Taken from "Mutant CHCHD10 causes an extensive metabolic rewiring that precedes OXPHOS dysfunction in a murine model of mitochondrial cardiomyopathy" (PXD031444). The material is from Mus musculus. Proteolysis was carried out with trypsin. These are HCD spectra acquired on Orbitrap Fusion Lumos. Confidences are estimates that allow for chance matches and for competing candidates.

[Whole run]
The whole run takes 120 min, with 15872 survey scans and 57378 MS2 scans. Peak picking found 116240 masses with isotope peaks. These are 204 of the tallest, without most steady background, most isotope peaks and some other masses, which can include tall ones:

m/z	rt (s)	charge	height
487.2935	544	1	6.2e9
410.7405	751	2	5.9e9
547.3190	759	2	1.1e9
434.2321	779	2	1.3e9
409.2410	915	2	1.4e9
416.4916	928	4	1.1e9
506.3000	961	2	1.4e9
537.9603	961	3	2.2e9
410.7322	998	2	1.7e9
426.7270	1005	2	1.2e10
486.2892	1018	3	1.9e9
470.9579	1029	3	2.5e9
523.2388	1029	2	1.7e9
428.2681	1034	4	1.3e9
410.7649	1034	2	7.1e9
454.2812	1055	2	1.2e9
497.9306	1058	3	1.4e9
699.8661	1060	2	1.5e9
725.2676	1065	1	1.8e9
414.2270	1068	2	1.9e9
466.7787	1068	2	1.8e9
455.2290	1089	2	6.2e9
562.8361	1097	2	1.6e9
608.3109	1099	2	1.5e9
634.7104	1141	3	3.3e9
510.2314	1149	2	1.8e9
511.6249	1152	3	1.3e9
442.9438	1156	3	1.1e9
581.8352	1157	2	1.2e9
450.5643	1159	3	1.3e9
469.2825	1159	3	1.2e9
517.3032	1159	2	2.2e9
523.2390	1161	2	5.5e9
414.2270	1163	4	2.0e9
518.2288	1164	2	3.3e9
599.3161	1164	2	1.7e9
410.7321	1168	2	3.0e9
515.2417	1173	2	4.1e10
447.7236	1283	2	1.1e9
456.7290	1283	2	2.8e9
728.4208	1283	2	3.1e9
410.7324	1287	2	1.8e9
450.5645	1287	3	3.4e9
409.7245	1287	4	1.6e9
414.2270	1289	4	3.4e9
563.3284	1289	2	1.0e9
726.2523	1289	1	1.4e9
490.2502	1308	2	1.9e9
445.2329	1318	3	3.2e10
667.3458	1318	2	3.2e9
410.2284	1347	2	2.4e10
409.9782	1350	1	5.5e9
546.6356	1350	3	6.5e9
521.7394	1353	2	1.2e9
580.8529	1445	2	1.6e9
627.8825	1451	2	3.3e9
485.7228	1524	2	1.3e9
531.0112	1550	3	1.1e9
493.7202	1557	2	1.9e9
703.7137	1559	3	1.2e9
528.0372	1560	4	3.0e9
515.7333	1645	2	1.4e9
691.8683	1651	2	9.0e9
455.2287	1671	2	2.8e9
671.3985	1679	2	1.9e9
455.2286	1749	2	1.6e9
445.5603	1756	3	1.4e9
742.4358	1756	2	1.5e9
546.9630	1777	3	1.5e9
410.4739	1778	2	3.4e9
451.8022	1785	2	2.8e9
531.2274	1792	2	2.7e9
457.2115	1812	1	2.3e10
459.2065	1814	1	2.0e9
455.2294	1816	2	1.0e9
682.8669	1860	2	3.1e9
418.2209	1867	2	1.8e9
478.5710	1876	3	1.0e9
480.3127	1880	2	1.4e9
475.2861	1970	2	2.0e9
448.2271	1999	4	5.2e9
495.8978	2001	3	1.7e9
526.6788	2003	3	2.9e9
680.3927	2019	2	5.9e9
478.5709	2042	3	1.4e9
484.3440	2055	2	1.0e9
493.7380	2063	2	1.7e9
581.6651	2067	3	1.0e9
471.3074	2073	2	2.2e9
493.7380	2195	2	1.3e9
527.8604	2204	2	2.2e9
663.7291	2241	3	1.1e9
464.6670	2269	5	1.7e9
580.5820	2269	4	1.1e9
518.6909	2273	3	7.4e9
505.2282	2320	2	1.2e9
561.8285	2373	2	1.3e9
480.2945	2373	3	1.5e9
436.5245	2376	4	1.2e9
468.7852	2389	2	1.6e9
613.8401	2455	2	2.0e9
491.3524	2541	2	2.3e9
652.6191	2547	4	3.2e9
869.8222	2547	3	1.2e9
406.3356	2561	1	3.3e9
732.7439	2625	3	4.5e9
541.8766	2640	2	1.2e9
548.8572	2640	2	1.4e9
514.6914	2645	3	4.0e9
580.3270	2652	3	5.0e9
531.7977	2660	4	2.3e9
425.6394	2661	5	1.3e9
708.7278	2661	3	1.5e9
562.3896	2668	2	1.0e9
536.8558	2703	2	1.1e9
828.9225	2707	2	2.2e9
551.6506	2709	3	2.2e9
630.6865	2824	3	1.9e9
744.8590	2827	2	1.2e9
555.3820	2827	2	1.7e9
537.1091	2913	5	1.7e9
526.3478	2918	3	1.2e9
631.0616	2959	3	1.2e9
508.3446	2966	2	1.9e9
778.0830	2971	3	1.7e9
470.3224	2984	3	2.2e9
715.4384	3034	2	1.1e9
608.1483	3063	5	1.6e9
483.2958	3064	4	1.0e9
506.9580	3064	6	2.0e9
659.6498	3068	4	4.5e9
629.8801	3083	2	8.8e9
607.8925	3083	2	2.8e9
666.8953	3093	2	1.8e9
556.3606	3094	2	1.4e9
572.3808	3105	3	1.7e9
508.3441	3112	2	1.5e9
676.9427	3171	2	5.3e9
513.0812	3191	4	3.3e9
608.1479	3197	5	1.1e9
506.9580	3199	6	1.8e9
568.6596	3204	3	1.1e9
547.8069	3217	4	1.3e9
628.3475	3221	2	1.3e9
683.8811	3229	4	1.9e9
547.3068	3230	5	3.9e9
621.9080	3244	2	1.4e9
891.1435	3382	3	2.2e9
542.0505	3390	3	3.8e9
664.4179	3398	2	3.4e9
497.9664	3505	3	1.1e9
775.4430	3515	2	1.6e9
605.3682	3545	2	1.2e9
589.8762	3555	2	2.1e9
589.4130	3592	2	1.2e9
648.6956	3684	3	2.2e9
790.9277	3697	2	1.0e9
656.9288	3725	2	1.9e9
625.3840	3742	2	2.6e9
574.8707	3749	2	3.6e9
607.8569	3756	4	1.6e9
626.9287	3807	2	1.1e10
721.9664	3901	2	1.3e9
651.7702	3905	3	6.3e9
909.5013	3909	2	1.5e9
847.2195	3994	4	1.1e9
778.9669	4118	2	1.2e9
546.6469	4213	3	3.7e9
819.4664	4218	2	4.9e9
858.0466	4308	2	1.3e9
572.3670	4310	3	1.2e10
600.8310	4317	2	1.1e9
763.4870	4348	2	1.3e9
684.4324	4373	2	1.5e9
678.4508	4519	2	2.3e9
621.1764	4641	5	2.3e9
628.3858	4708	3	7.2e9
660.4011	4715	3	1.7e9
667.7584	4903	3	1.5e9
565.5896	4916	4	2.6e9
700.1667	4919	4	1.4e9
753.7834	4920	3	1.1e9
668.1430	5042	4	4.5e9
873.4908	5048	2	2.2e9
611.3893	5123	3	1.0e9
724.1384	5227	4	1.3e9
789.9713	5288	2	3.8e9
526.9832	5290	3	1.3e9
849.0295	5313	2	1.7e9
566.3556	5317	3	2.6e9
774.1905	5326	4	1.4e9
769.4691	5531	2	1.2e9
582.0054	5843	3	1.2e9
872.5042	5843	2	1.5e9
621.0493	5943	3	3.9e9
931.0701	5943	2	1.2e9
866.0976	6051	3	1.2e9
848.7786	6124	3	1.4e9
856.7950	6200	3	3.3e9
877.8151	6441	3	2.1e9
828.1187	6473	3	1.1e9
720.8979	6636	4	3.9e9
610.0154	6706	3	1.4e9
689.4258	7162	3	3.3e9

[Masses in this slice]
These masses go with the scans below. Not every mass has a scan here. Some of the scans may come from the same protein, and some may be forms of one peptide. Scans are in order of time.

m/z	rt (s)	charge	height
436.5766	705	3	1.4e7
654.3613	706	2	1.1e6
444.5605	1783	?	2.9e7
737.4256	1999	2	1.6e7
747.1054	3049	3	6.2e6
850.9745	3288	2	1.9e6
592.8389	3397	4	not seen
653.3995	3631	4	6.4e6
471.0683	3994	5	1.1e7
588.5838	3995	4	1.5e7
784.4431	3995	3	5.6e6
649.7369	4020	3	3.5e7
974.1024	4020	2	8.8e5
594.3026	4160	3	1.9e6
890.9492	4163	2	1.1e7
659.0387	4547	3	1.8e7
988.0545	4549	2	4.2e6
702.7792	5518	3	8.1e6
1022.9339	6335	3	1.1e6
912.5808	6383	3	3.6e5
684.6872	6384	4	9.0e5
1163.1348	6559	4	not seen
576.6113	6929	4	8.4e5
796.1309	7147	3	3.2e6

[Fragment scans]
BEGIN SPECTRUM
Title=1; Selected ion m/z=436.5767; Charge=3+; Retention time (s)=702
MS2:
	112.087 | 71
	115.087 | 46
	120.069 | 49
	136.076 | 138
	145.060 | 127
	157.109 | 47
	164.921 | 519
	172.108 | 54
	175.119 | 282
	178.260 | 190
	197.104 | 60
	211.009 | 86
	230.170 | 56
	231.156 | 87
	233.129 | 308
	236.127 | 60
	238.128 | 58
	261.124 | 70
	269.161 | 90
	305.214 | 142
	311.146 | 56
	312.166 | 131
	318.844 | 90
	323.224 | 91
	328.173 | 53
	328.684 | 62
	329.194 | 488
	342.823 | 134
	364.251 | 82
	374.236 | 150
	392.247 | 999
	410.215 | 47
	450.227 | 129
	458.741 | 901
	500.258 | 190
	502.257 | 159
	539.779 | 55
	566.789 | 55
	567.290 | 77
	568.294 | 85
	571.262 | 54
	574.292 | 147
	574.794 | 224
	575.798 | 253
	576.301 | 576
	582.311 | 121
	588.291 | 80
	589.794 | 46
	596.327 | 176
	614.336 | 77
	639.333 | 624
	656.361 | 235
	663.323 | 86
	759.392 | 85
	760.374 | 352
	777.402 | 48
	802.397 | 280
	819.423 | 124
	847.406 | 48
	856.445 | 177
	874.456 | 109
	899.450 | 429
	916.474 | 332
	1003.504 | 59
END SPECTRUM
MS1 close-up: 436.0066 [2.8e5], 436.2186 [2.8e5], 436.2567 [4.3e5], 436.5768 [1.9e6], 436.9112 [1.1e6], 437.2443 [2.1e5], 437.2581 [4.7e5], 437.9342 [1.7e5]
Matched peaks:
- y1 +R, 175.12
- y3 +PG, 329.19
- y7, 656.36
- y7²⁺, 328.68
- y8 +Y, 819.42
- y8²⁺, 410.22
- y9 +P, 916.47
- y9²⁺, 458.74
- b1 +[TMTpro]-S, 392.25
- y1-H2O, 157.11
- y3-NH3, 312.17
- y6-NH3, 582.31
- y7-NH3, 639.33
- y8-NH3, 802.40
- y9-NH3, 899.45
- y9-NH3²⁺, 450.23
- a1, 364.25
- internal PY-CO, 233.13
- internal PY, 261.12
- internal GGGR, 328.17
- internal PYGGGR, 588.29
- imm R-NH3, 112.09
- imm Y, 136.08
- intact tag, 305.21
Leading candidate: [TMTpro]-SPYGGGRPGR
Chance of being right: 99%
Lower-ranked matches: nothing close

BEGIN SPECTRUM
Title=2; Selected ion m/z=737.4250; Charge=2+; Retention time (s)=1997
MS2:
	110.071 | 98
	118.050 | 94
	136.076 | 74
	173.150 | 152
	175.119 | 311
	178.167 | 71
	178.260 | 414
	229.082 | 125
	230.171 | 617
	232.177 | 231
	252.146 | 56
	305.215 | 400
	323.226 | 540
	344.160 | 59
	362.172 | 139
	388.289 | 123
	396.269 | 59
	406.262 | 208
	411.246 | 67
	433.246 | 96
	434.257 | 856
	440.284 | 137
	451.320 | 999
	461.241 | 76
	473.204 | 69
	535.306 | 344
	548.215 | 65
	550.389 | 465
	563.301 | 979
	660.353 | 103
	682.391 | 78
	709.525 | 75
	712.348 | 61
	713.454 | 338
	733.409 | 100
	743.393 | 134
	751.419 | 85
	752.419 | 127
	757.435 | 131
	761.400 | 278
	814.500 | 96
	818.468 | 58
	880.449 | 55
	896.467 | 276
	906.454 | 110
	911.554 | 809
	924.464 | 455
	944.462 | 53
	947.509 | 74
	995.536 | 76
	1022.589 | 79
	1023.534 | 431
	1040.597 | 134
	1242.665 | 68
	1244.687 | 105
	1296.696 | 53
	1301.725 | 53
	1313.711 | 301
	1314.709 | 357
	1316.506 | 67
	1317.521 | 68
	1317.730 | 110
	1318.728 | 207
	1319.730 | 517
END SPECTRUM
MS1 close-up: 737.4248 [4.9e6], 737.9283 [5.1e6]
Matched peaks:
- y1 +K[TMTpro], 451.32
- y2 +V, 550.39
- y3 +Y, 713.45
- y4 +T, 814.50
- y5 +P, 911.55
- y6 +E, 1040.60
- b1 +[TMTpro]-E, 434.26
- b2 +E, 563.30
- b3 +P, 660.35
- b4 +T, 761.40
- b5 +Y, 924.46
- b6 +V, 1023.53
- y6-H2O, 1022.59
- b4-H2O, 743.39
- b5-H2O, 906.45
- a1, 406.26
- a2, 535.31
- a4, 733.41
- a5, 896.47
- a6, 995.54
- internal PTY-H2O, 344.16
- internal PTY, 362.17
- internal PTYV, 461.24
- imm Y, 136.08
- intact tag, 305.22
Leading candidate: [TMTpro]-EEPTYVK[TMTpro]
Chance of being right: 99%
Lower-ranked matches: nothing close

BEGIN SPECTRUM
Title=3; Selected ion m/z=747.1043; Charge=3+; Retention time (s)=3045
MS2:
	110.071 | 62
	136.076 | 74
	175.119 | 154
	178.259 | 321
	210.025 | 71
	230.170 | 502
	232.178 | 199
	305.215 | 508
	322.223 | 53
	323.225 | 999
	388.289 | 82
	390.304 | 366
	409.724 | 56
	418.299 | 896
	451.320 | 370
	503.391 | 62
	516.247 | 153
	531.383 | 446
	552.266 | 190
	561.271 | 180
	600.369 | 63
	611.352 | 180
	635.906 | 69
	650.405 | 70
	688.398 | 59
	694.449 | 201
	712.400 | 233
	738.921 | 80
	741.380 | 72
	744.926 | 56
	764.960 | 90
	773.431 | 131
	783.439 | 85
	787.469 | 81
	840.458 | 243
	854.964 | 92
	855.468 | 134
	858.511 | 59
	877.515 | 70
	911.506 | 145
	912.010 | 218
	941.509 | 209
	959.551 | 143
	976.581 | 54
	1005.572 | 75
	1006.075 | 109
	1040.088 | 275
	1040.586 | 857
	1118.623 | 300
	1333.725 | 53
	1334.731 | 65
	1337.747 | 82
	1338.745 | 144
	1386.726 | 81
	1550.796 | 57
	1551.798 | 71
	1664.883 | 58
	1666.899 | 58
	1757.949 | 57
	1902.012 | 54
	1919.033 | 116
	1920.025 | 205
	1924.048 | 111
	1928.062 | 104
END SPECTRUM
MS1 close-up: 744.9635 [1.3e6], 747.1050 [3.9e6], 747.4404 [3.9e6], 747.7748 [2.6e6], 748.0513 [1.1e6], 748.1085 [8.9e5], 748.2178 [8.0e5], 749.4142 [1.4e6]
Matched peaks: none
Leading candidate: not identified

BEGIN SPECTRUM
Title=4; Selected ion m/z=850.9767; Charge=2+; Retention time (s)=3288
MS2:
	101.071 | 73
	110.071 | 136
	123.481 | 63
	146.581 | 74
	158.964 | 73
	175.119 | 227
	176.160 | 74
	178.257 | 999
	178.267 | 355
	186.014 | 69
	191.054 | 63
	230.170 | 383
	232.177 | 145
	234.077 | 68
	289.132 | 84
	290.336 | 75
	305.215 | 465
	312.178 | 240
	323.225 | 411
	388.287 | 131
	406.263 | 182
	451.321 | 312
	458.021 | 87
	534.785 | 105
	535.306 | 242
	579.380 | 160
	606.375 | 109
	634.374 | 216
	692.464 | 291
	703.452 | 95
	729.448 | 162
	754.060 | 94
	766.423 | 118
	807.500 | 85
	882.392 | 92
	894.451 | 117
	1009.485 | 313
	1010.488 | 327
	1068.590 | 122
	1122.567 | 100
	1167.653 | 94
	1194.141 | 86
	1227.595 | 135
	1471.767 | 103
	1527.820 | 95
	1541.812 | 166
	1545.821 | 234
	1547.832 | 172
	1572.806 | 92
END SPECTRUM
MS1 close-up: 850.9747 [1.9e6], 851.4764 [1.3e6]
Matched peaks:
- y1 +K[TMTpro], 451.32
- y2 +Q, 579.38
- y3 +L, 692.46
- b1 +[TMTpro]-T, 406.26
- b2 +E, 535.31
- b3 +V, 634.37
- b5 +ME, 894.45
- b6 +D, 1009.49
- b7 +L, 1122.57
- a3, 606.38
- imm Q, 101.07
- intact tag, 305.22
- b6 M+1, 1010.49
Leading candidate: [TMTpro]-TEVMEDLQK[TMTpro]
Chance of being right: 99%
Lower-ranked matches: nothing close

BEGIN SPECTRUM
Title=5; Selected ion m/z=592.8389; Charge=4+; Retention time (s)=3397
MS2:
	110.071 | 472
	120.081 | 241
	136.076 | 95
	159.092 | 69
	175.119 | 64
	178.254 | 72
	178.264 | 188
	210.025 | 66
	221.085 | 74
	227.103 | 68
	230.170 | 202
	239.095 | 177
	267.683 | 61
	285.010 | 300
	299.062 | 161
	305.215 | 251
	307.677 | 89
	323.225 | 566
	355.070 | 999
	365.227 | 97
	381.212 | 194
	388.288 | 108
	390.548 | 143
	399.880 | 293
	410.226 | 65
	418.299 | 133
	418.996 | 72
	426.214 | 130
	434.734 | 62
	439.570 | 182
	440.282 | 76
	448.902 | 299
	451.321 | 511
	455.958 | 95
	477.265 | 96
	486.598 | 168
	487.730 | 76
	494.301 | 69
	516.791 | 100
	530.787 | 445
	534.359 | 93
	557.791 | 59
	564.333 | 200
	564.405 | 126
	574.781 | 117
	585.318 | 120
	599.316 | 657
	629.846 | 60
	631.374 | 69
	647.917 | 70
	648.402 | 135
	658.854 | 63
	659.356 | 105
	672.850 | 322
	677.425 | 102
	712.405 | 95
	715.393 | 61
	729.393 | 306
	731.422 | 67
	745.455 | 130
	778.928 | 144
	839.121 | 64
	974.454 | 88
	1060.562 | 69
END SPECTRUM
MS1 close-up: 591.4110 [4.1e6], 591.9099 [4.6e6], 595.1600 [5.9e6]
Matched peaks:
- y1 +K[TMTpro], 451.32
- y3 +NM[Oxidation], 712.41
- b5, 1060.56
- b5²⁺, 530.79
- b6²⁺ +H, 599.32
- b6³⁺, 399.88
- b7²⁺ +F, 672.85
- b7³⁺, 448.90
- b8²⁺ +L, 729.39
- b8³⁺, 486.60
- b9²⁺ +V, 778.93
- y2-CH4SO, 534.36
- y3-CH4SO, 648.40
- imm H, 110.07
- imm F, 120.08
- imm W, 159.09
- intact tag, 305.22
Leading candidate: [TMTpro]-FREWHHFLVVNM[Oxidation]K[TMTpro] as its M+1 isotope
Chance of being right: 90%
Lower-ranked matches: nothing close

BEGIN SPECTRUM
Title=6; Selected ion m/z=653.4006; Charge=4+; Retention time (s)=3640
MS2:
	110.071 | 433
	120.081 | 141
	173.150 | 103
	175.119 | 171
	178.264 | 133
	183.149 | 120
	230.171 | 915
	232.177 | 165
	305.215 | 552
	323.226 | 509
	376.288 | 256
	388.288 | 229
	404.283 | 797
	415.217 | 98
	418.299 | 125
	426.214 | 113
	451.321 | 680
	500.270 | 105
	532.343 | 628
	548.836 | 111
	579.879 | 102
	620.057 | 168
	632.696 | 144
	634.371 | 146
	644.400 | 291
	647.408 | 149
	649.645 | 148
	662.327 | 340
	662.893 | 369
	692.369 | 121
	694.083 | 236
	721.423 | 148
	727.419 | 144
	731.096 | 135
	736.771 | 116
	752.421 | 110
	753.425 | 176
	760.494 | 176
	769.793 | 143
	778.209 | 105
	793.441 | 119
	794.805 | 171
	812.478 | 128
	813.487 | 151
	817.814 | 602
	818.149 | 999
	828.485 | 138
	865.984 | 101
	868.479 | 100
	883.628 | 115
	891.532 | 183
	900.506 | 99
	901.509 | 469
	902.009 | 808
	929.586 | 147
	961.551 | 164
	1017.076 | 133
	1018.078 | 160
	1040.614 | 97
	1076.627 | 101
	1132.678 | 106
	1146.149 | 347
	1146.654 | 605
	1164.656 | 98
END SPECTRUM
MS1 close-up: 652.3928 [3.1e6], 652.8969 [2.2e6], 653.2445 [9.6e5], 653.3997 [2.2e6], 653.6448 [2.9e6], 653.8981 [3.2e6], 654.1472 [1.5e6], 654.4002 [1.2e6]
Matched peaks: none
Leading candidate: unknown

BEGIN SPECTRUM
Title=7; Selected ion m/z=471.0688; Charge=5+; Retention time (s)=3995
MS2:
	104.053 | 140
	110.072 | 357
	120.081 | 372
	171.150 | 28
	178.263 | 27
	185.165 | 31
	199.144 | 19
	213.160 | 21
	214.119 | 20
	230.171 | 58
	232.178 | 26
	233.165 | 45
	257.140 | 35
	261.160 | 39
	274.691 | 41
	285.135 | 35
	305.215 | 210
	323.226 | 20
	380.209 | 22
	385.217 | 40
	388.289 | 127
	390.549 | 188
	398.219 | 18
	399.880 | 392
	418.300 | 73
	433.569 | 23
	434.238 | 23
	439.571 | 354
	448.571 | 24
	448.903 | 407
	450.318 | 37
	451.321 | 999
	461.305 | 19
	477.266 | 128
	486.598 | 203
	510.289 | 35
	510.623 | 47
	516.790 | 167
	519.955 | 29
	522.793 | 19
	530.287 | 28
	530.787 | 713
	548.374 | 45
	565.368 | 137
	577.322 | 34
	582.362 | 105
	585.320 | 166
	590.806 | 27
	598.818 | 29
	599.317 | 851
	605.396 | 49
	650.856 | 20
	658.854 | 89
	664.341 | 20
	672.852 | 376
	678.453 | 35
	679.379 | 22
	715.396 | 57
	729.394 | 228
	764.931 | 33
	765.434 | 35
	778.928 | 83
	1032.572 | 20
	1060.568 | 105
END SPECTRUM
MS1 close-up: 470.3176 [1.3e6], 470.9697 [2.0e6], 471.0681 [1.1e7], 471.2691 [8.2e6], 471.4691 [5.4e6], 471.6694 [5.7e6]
Matched peaks:
- y1 +K[TMTpro], 451.32
- y2 +M, 582.36
- b5, 1060.57
- b5²⁺, 530.79
- b6²⁺ +H, 599.32
- b6³⁺, 399.88
- b7²⁺ +F, 672.85
- b7³⁺, 448.90
- b8²⁺ +L, 729.39
- b8³⁺, 486.60
- b9²⁺ +V, 778.93
- y3-NH3, 679.38
- b6-NH3²⁺, 590.81
- b7-NH3²⁺, 664.34
- a5, 1032.57
- internal VV-CO, 171.15
- internal LV-CO, 185.17
- internal VV, 199.14
- internal LV, 213.16
- internal VN, 214.12
- internal FL-CO, 233.17
- internal HF-CO, 257.14
- internal FL, 261.16
- internal HF, 285.14
- internal HFL, 398.22
- imm M, 104.05
- imm H, 110.07
- imm F, 120.08
- intact tag, 305.22
Leading candidate: [TMTpro]-FREWHHFLVVNMK[TMTpro]
Chance of being right: 99%
Lower-ranked matches: nothing close

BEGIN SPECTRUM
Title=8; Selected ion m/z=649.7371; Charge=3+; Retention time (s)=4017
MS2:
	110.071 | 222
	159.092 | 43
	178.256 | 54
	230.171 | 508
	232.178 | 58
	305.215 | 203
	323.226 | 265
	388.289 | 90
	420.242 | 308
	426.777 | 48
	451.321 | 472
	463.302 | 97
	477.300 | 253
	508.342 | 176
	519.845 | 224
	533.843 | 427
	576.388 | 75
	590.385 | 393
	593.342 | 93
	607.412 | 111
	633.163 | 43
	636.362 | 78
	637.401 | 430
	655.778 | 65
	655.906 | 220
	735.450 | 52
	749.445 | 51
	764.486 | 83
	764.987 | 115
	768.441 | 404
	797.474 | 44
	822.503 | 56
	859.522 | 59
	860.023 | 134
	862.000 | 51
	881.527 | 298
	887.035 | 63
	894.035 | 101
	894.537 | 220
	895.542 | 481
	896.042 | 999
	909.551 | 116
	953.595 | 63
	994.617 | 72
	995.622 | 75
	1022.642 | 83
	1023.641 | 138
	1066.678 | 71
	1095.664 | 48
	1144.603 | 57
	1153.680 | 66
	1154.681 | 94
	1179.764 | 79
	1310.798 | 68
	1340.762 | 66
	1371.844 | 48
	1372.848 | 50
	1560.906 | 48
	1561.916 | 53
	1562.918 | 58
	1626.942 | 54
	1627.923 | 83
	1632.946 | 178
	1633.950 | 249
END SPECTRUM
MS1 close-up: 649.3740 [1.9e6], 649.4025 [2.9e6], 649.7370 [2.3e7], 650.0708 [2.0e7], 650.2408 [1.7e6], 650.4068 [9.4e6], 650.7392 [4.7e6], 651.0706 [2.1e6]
Matched peaks:
- y1 +K[TMTpro], 451.32
- y2 +W, 637.40
- y3 +M, 768.44
- y4 +I, 881.53
- y5 +I, 994.62
- y6 +T, 1095.66
- y7²⁺ +K[TMTpro], 764.49
- b1 +[TMTpro]-D, 420.24
- b2²⁺ +K[TMTpro], 426.78
- b3 +T, 953.60
- b3²⁺, 477.30
- b4 +I, 1066.68
- b4²⁺, 533.84
- b5 +I, 1179.76
- b5²⁺, 590.39
- b6 +M, 1310.80
- b6²⁺, 655.91
- imm W, 159.09
- intact tag, 305.22
- y7²⁺ M+1, 764.99
- y5 M+1, 995.62
Leading candidate: [TMTpro]-DK[TMTpro]TIIMWK[TMTpro]
Chance of being right: 99%
Lower-ranked matches: nothing close

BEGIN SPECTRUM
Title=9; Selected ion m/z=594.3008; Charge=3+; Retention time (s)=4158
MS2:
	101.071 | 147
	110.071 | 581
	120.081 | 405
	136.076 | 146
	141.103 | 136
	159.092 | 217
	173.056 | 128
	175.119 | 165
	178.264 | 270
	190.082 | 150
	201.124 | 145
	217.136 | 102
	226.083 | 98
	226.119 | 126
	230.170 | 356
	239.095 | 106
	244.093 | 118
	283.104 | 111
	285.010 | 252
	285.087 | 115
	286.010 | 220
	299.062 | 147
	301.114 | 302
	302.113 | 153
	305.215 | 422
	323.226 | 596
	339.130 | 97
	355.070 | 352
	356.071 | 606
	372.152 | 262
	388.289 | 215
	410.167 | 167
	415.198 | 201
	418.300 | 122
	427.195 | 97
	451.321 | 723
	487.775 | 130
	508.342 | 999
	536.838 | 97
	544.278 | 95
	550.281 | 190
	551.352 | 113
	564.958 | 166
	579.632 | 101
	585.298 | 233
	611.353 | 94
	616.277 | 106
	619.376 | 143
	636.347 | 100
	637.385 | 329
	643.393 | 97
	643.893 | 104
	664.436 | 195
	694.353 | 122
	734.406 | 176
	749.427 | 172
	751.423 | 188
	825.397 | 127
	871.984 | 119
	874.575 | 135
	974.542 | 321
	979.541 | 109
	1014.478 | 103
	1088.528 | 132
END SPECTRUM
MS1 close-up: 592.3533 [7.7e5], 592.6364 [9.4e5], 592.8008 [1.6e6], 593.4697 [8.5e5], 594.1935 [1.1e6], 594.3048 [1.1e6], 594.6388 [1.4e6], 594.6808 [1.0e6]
Matched peaks:
- y1 +K[TMTpro], 451.32
- y2 +G, 508.34
- y3 +E, 637.39
- y4 +N, 751.42
- y6 +DL, 979.54
- b2 +DG, 173.06
- b3 +Q, 301.11
- b4 +A, 372.15
- b6 +ML, 616.28
- y3-H2O, 619.38
- y4-NH3, 734.41
- b3-H2O, 283.10
- internal LWD, 415.20
- imm Q, 101.07
- imm W, 159.09
- intact tag, 305.22
Leading candidate: DGQAMLWDLNEGK[TMTpro]
Chance of being right: 99%
Lower-ranked matches: nothing close

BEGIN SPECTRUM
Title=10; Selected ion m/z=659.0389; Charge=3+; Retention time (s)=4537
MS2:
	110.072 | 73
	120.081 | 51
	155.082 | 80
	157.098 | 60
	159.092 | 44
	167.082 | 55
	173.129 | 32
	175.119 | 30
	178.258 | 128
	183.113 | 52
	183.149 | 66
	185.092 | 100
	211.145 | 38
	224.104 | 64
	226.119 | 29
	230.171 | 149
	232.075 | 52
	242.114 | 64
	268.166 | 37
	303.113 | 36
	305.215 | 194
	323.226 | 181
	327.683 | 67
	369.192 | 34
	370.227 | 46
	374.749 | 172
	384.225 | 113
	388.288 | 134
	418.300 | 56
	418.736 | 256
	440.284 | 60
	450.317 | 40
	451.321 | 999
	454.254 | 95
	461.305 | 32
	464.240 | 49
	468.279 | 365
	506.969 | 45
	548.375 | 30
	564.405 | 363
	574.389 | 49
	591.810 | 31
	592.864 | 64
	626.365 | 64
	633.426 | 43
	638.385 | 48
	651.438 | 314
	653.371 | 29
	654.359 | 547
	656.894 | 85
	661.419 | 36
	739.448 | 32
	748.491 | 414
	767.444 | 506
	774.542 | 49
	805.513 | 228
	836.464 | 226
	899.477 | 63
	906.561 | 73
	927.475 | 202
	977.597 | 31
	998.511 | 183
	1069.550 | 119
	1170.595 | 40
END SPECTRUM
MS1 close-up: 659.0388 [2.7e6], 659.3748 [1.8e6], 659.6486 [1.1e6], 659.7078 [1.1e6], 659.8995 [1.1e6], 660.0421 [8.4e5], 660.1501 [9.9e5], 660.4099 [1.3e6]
Matched peaks:
- y1 +K[TMTpro], 451.32
- y2 +I, 564.41
- y3 +S, 651.44
- y4 +P, 748.49
- y4²⁺, 374.75
- y5 +G, 805.51
- y6 +T, 906.56
- y7 +A, 977.60
- b1 +[TMTpro]-Y, 468.28
- b2 +W, 654.36
- b3 +L, 767.44
- b4 +C[Carbamidomethyl], 927.48
- b5 +A, 998.51
- b6 +A, 1069.55
- b7 +T, 1170.60
- y3-H2O, 633.43
- a1, 440.28
- a2, 626.37
- a3, 739.45
- a4, 899.48
- internal GP, 155.08
- internal PS-CO, 157.10
- internal PS-H2O, 167.08
- internal PS, 185.09
- internal GPS-H2O, 224.10
- internal C[Carbamidomethyl]A, 232.08
- internal GPS, 242.11
- internal C[Carbamidomethyl]AA, 303.11
- imm W, 159.09
- intact tag, 305.22
Leading candidate: [TMTpro]-YWLC[Carbamidomethyl]AATGPSIK[TMTpro]
Chance of being right: 99%
Lower-ranked matches: nothing close

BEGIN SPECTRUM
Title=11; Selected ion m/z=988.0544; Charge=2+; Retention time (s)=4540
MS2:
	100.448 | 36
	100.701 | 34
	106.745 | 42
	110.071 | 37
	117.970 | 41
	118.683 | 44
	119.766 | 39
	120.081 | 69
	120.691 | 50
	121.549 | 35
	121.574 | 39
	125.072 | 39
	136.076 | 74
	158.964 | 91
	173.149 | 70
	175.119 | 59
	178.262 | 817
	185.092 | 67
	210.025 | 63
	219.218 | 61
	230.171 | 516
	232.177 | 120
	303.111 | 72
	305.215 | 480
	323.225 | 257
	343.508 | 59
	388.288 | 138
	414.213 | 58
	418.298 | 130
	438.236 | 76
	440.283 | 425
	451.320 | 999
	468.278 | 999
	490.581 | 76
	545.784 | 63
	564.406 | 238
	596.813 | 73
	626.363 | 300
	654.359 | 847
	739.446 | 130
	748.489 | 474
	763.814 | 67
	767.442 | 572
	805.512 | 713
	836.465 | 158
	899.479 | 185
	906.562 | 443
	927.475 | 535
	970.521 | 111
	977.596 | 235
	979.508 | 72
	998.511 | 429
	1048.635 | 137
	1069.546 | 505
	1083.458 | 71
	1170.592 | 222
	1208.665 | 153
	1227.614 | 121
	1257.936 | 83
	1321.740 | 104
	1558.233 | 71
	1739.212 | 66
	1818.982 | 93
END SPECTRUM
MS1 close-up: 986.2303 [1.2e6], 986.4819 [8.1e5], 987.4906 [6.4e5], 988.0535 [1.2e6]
The same neutral mass as scan 10, at another charge and at about the same time. Shared peaks include that scan's b6, b7, y1, y2, y4, y5, y6 and y7.
Matched peaks:
- y1 +K[TMTpro], 451.32
- y2 +I, 564.41
- y4 +PS, 748.49
- y5 +G, 805.51
- y6 +T, 906.56
- y7 +A, 977.60
- y8 +A, 1048.64
- y9 +C[Carbamidomethyl], 1208.67
- y10 +L, 1321.74
- b1 +[TMTpro]-Y, 468.28
- b2 +W, 654.36
- b3 +L, 767.44
- b4 +C[Carbamidomethyl], 927.48
- b5 +A, 998.51
- b6 +A, 1069.55
- b7 +T, 1170.59
- b8 +G, 1227.61
- a1, 440.28
- a2, 626.36
- a3, 739.45
- a4, 899.48
- a5, 970.52
- internal PS, 185.09
- internal C[Carbamidomethyl]AA, 303.11
- imm Y, 136.08
- intact tag, 305.22
Leading candidate: [TMTpro]-YWLC[Carbamidomethyl]AATGPSIK[TMTpro]
Chance of being right: 99%
Lower-ranked matches: nothing close

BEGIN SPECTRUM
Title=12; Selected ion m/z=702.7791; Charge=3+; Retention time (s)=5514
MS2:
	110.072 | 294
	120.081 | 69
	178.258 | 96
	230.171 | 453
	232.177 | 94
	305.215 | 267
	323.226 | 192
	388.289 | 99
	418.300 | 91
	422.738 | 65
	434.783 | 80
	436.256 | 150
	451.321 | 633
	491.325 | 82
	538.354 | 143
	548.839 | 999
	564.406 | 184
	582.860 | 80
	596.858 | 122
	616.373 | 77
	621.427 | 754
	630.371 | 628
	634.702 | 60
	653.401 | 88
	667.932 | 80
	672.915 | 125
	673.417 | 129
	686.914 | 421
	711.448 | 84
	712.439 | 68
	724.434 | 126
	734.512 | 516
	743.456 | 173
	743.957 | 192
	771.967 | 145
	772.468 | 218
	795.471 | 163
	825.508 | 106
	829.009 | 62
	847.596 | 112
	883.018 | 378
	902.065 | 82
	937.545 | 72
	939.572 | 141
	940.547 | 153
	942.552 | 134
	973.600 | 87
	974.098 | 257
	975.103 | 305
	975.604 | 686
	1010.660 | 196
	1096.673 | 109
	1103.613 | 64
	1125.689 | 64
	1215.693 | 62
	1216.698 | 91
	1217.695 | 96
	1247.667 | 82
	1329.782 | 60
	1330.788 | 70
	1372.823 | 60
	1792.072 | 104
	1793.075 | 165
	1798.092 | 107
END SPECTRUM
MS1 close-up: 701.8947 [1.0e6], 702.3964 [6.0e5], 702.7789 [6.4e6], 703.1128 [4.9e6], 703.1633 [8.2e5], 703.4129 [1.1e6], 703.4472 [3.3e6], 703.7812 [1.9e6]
Matched peaks:
- y1 +K[TMTpro], 451.32
- y2 +L, 564.41
- y3 +G, 621.43
- y4 +L, 734.51
- y5 +I, 847.60
- y6 +Y, 1010.66
- y7 +D, 1125.69
- b1 +[TMTpro]-M, 436.26
- b2²⁺ +K[TMTpro], 434.78
- b3²⁺ +L, 491.33
- b4 +D, 1096.67
- b4²⁺, 548.84
- b5²⁺ +Y, 630.37
- b6 +I, 1372.82
- b6²⁺, 686.91
- b7²⁺ +L, 743.46
- b8²⁺ +G, 771.97
- intact tag, 305.22
- b7²⁺ M+1, 743.96
- b8²⁺ M+1, 772.47
Leading candidate: [TMTpro]-MK[TMTpro]LDYILGLK[TMTpro]
Chance of being right: 99%
Lower-ranked matches: nothing close

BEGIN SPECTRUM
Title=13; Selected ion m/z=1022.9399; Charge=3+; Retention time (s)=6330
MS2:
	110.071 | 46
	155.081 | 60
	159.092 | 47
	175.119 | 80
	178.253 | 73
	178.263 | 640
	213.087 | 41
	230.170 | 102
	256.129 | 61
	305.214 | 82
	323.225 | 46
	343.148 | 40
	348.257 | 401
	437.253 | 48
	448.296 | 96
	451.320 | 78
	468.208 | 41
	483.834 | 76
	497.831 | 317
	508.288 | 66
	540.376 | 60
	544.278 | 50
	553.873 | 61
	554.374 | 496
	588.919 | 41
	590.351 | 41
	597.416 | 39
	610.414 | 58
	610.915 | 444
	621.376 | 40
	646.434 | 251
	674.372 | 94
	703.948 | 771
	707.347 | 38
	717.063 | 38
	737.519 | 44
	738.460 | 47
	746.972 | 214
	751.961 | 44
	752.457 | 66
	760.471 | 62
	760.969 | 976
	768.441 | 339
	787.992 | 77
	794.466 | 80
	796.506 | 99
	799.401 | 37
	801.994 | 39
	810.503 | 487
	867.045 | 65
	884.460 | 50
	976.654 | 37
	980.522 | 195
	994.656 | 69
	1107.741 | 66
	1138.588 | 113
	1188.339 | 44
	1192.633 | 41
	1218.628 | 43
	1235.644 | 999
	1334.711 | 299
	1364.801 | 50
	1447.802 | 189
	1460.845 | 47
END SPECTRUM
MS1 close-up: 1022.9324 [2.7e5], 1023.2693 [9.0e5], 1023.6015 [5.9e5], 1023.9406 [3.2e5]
Matched peaks:
- y1 +R, 175.12
- y3 +YV, 437.25
- y4 +A, 508.29
- y5 +L, 621.38
- y6 +F, 768.44
- y8 +PD, 980.52
- y10 +GT, 1138.59
- y11 +P, 1235.64
- y12 +V, 1334.71
- y13 +I, 1447.80
- b1 +[TMTpro]-K[TMTpro], 737.52
- b3²⁺ +GT, 448.30
- b4 +V, 994.66
- b4²⁺, 497.83
- b5 +L, 1107.74
- b5²⁺, 554.37
- b6²⁺ +L, 610.92
- b7²⁺ +A, 646.43
- b8²⁺ +D, 703.95
- b9²⁺ +N, 760.97
- b10²⁺ +V, 810.50
- b11²⁺ +I, 867.05
- y11-NH3, 1218.63
- b9-H2O²⁺, 751.96
- b9-NH3²⁺, 752.46
- b10-NH3²⁺, 801.99
- internal PG, 155.08
- internal PD, 213.09
- internal PGT, 256.13
- internal PGTPD, 468.21
- internal PDFLA, 544.28
- intact tag, 305.21
Leading candidate: [TMTpro]-K[TMTpro]GTVLLADNVIVPGTPDFLAYVR
Chance of being right: 99%
Lower-ranked matches: nothing close

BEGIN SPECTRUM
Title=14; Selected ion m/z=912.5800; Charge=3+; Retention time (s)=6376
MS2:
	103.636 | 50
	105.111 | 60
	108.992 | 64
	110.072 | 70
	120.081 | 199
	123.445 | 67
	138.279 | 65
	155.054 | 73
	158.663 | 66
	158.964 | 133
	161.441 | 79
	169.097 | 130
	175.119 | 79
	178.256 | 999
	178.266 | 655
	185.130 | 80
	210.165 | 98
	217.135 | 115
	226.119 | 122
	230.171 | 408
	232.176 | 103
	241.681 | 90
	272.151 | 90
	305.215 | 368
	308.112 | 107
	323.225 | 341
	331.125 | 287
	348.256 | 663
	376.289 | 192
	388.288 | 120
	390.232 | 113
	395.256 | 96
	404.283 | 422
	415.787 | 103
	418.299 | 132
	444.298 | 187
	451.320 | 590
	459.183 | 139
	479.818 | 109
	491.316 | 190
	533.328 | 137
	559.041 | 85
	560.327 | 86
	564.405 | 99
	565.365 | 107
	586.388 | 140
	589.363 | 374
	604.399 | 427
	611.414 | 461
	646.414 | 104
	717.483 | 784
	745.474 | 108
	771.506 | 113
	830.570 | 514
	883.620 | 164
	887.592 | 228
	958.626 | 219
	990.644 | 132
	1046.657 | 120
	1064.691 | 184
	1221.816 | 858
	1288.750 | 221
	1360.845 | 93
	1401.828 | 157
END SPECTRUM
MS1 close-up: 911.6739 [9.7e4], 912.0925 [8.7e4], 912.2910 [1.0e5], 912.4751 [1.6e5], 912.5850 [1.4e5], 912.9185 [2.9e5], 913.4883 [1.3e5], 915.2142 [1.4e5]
Matched peaks:
- y1 +K[TMTpro], 451.32
- y2 +K[TMTpro], 883.62
- y5 +PQL, 1221.82
- y5²⁺, 611.41
- b1 +[TMTpro]-V, 404.28
- b2 +S, 491.32
- b3 +I, 604.40
- b4 +L, 717.48
- b5 +I, 830.57
- b6 +G, 887.59
- b7 +A, 958.63
- b10 +SQD, 1288.75
- b11 +L, 1401.83
- b3-H2O, 586.39
- a1, 376.29
- internal SQD, 331.13
- internal PQLK[TMTpro], 771.51
- intact tag, 305.22
Leading candidate: [TMTpro]-VSILIGASQDLIPQLK[TMTpro]K[TMTpro]
Chance of being right: 99%
Lower-ranked matches: nothing close

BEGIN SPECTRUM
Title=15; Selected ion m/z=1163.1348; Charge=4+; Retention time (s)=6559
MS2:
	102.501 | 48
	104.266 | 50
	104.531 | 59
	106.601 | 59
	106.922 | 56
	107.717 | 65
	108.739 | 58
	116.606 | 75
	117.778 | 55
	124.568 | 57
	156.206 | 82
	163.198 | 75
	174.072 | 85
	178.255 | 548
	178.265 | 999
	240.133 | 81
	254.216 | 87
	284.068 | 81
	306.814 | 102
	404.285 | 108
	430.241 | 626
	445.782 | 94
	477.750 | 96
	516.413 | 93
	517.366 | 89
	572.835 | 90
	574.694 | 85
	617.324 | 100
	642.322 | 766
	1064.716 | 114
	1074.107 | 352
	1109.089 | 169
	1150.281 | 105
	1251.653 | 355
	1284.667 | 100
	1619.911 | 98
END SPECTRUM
Matched peaks:
- y4, 430.24
- y6 +PD, 642.32
- y17²⁺, 1074.11
- b1 +[TMTpro]-V, 404.29
- b2 +L, 517.37
- b17²⁺, 1109.09
- b20²⁺ +GLD, 1251.65
Leading candidate: [TMTpro]-VLTPTQVMNRPSSISWDGLDPGK[TMTpro]LYTLVLTDPDAPSR as its M+1 isotope
Chance of being right: 60%
Lower-ranked matches: none of these (40%)

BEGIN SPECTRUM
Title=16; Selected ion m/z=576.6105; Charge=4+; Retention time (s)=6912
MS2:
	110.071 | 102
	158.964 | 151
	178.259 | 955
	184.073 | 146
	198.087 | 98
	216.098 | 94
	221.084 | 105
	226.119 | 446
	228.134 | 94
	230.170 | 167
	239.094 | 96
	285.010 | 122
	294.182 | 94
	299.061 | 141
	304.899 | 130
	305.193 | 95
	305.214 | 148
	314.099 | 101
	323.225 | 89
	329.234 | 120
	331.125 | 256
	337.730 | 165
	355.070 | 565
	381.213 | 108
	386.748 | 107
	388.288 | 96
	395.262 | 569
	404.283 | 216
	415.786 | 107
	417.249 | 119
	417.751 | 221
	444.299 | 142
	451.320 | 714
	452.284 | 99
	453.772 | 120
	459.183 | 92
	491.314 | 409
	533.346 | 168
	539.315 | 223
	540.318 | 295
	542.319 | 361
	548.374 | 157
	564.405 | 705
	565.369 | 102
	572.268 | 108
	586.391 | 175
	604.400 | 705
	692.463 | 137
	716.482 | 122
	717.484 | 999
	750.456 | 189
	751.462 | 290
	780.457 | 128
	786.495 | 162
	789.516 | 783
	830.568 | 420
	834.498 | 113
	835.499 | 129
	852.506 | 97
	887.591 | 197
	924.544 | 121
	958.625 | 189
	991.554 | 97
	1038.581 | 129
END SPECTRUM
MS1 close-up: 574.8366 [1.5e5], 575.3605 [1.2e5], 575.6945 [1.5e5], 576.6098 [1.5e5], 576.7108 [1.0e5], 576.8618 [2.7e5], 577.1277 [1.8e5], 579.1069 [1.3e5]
Relative to scan 14, the neutral mass is about 432.31 Da lighter. Recurring here: that scan's b1, b2, b3, b4, b5, b6, b7 and y1. Moved by the same mass, divided by the ion's charge: scan 14's y5 to 789.52 (y4 here), y5²⁺ to 395.26 (y4²⁺ here).
Matched peaks:
- y1 +K[TMTpro], 451.32
- y2 +L, 564.41
- y3 +Q, 692.46
- y4 +P, 789.52
- y4²⁺, 395.26
- b1 +[TMTpro]-V, 404.28
- b2 +S, 491.31
- b3 +I, 604.40
- b4 +L, 717.48
- b5 +I, 830.57
- b6 +G, 887.59
- b7 +A, 958.63
- y4-NH3²⁺, 386.75
- b3-H2O, 586.39
- internal SQ-H2O, 198.09
- internal SQ, 216.10
- internal PQ, 226.12
- internal SQD, 331.13
- internal LIPQ, 452.28
- intact tag, 305.21
Leading candidate: [TMTpro]-VSILIGASQDLIPQLK[TMTpro]
Chance of being right: 99%
Lower-ranked matches: nothing close

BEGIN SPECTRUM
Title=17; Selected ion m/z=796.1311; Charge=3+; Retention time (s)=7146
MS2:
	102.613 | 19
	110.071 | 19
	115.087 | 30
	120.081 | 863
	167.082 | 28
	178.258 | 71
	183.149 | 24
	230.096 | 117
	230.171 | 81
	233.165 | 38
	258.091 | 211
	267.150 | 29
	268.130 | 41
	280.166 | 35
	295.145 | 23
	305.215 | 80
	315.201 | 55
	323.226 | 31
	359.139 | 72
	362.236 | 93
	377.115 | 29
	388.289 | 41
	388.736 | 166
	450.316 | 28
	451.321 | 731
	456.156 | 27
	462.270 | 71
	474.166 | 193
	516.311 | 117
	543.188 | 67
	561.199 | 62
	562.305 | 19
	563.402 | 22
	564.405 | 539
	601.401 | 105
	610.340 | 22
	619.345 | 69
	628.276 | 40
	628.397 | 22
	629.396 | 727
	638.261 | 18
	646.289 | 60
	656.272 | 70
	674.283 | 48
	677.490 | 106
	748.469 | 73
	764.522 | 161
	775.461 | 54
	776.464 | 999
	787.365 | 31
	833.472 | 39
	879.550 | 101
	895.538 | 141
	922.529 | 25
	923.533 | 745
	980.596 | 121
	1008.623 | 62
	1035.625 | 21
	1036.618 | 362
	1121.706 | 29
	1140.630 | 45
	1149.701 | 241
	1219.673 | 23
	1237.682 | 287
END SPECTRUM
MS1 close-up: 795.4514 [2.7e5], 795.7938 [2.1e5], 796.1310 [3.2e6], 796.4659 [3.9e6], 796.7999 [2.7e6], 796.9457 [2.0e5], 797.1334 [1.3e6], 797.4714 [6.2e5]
Matched peaks:
- y1 +K[TMTpro], 451.32
- y2 +I, 564.41
- y3 +L, 677.49
- y4 +S, 764.52
- y5 +D, 879.55
- y6 +T, 980.60
- y7 +C[Carbamidomethyl], 1140.63
- y8 +P, 1237.68
- y8²⁺, 619.35
- b1 +[TMTpro]-G, 362.24
- b3 +PG, 516.31
- b4 +L, 629.40
- b5 +F, 776.46
- b6 +F, 923.53
- b7 +I, 1036.62
- b8 +L, 1149.70
- y7-NH3²⁺, 562.31
- y8-H2O, 1219.67
- y8-H2O²⁺, 610.34
- a4, 601.40
- a5, 748.47
- a6, 895.54
- a7, 1008.62
- a8, 1121.71
- internal PC[Carbamidomethyl]-CO, 230.10
- internal PC[Carbamidomethyl], 258.09
- internal FF-CO, 267.15
- internal FF, 295.15
- internal PC[Carbamidomethyl]T, 359.14
- internal C[Carbamidomethyl]TD, 377.12
- internal PC[Carbamidomethyl]TD, 474.17
- internal PC[Carbamidomethyl]TDS, 561.20
- internal PC[Carbamidomethyl]TDSL, 674.28
- imm F, 120.08
- intact tag, 305.22
Leading candidate: [TMTpro]-GPGLFFILPC[Carbamidomethyl]TDSLIK[TMTpro]
Chance of being right: 99%
Lower-ranked matches: nothing close

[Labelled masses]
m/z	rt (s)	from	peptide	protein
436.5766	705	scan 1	[TMTpro]-SPYGGGRPGR	Rps9
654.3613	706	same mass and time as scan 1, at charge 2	[TMTpro]-SPYGGGRPGR	Rps9
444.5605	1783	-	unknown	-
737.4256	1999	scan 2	[TMTpro]-EEPTYVK[TMTpro]	Mtco1
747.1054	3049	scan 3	unknown	-
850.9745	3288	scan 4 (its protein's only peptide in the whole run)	[TMTpro]-TEVMEDLQK[TMTpro]	Sik3 (rests on one peptide)
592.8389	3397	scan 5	[TMTpro]-FREWHHFLVVNM[Oxidation]K[TMTpro] as its M+1 isotope	Pebp1
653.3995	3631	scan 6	unknown	-
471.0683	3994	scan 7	[TMTpro]-FREWHHFLVVNMK[TMTpro]	Pebp1
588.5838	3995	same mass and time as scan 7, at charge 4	[TMTpro]-FREWHHFLVVNMK[TMTpro]	Pebp1
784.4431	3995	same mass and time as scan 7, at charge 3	[TMTpro]-FREWHHFLVVNMK[TMTpro]	Pebp1
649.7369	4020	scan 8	[TMTpro]-DK[TMTpro]TIIMWK[TMTpro]	Rack1
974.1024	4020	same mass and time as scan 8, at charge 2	[TMTpro]-DK[TMTpro]TIIMWK[TMTpro]	Rack1
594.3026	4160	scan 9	DGQAMLWDLNEGK[TMTpro]	Rack1
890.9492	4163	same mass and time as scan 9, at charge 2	DGQAMLWDLNEGK[TMTpro]	Rack1
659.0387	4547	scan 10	[TMTpro]-YWLC[Carbamidomethyl]AATGPSIK[TMTpro]	Rack1
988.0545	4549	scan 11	[TMTpro]-YWLC[Carbamidomethyl]AATGPSIK[TMTpro]	Rack1
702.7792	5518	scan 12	[TMTpro]-MK[TMTpro]LDYILGLK[TMTpro]	Rps9
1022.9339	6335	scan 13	[TMTpro]-K[TMTpro]GTVLLADNVIVPGTPDFLAYVR	Comt
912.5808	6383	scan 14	[TMTpro]-VSILIGASQDLIPQLK[TMTpro]K[TMTpro]	Comt
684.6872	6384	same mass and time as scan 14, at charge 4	[TMTpro]-VSILIGASQDLIPQLK[TMTpro]K[TMTpro]	Comt
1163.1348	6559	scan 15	[TMTpro]-VLTPTQVMNRPSSISWDGLDPGK[TMTpro]LYTLVLTDPDAPSR as its M+1 isotope (uncertain)	Pebp1, if the peptide is right
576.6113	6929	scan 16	[TMTpro]-VSILIGASQDLIPQLK[TMTpro]	Comt
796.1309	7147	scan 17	[TMTpro]-GPGLFFILPC[Carbamidomethyl]TDSLIK[TMTpro]	Stom

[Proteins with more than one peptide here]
- Scans 1 and 12: 2 peptides of Small ribosomal subunit protein uS4 (Rps9, Q6ZWN5). These scans cover residues 92-101 and 163-172 of its 194 residues.
- Scans 8, 9, 10 and 11: 3 peptides of Small ribosomal subunit protein RACK1 (Rack1, P68040). These scans cover residues 37-44, 213-225 and 246-257 of its 317 residues.
- Scans 13, 14 and 16: 3 peptides of Catechol O-methyltransferase (Comt, O88587). These scans cover residues 155-171 and 205-227 of its 265 residues.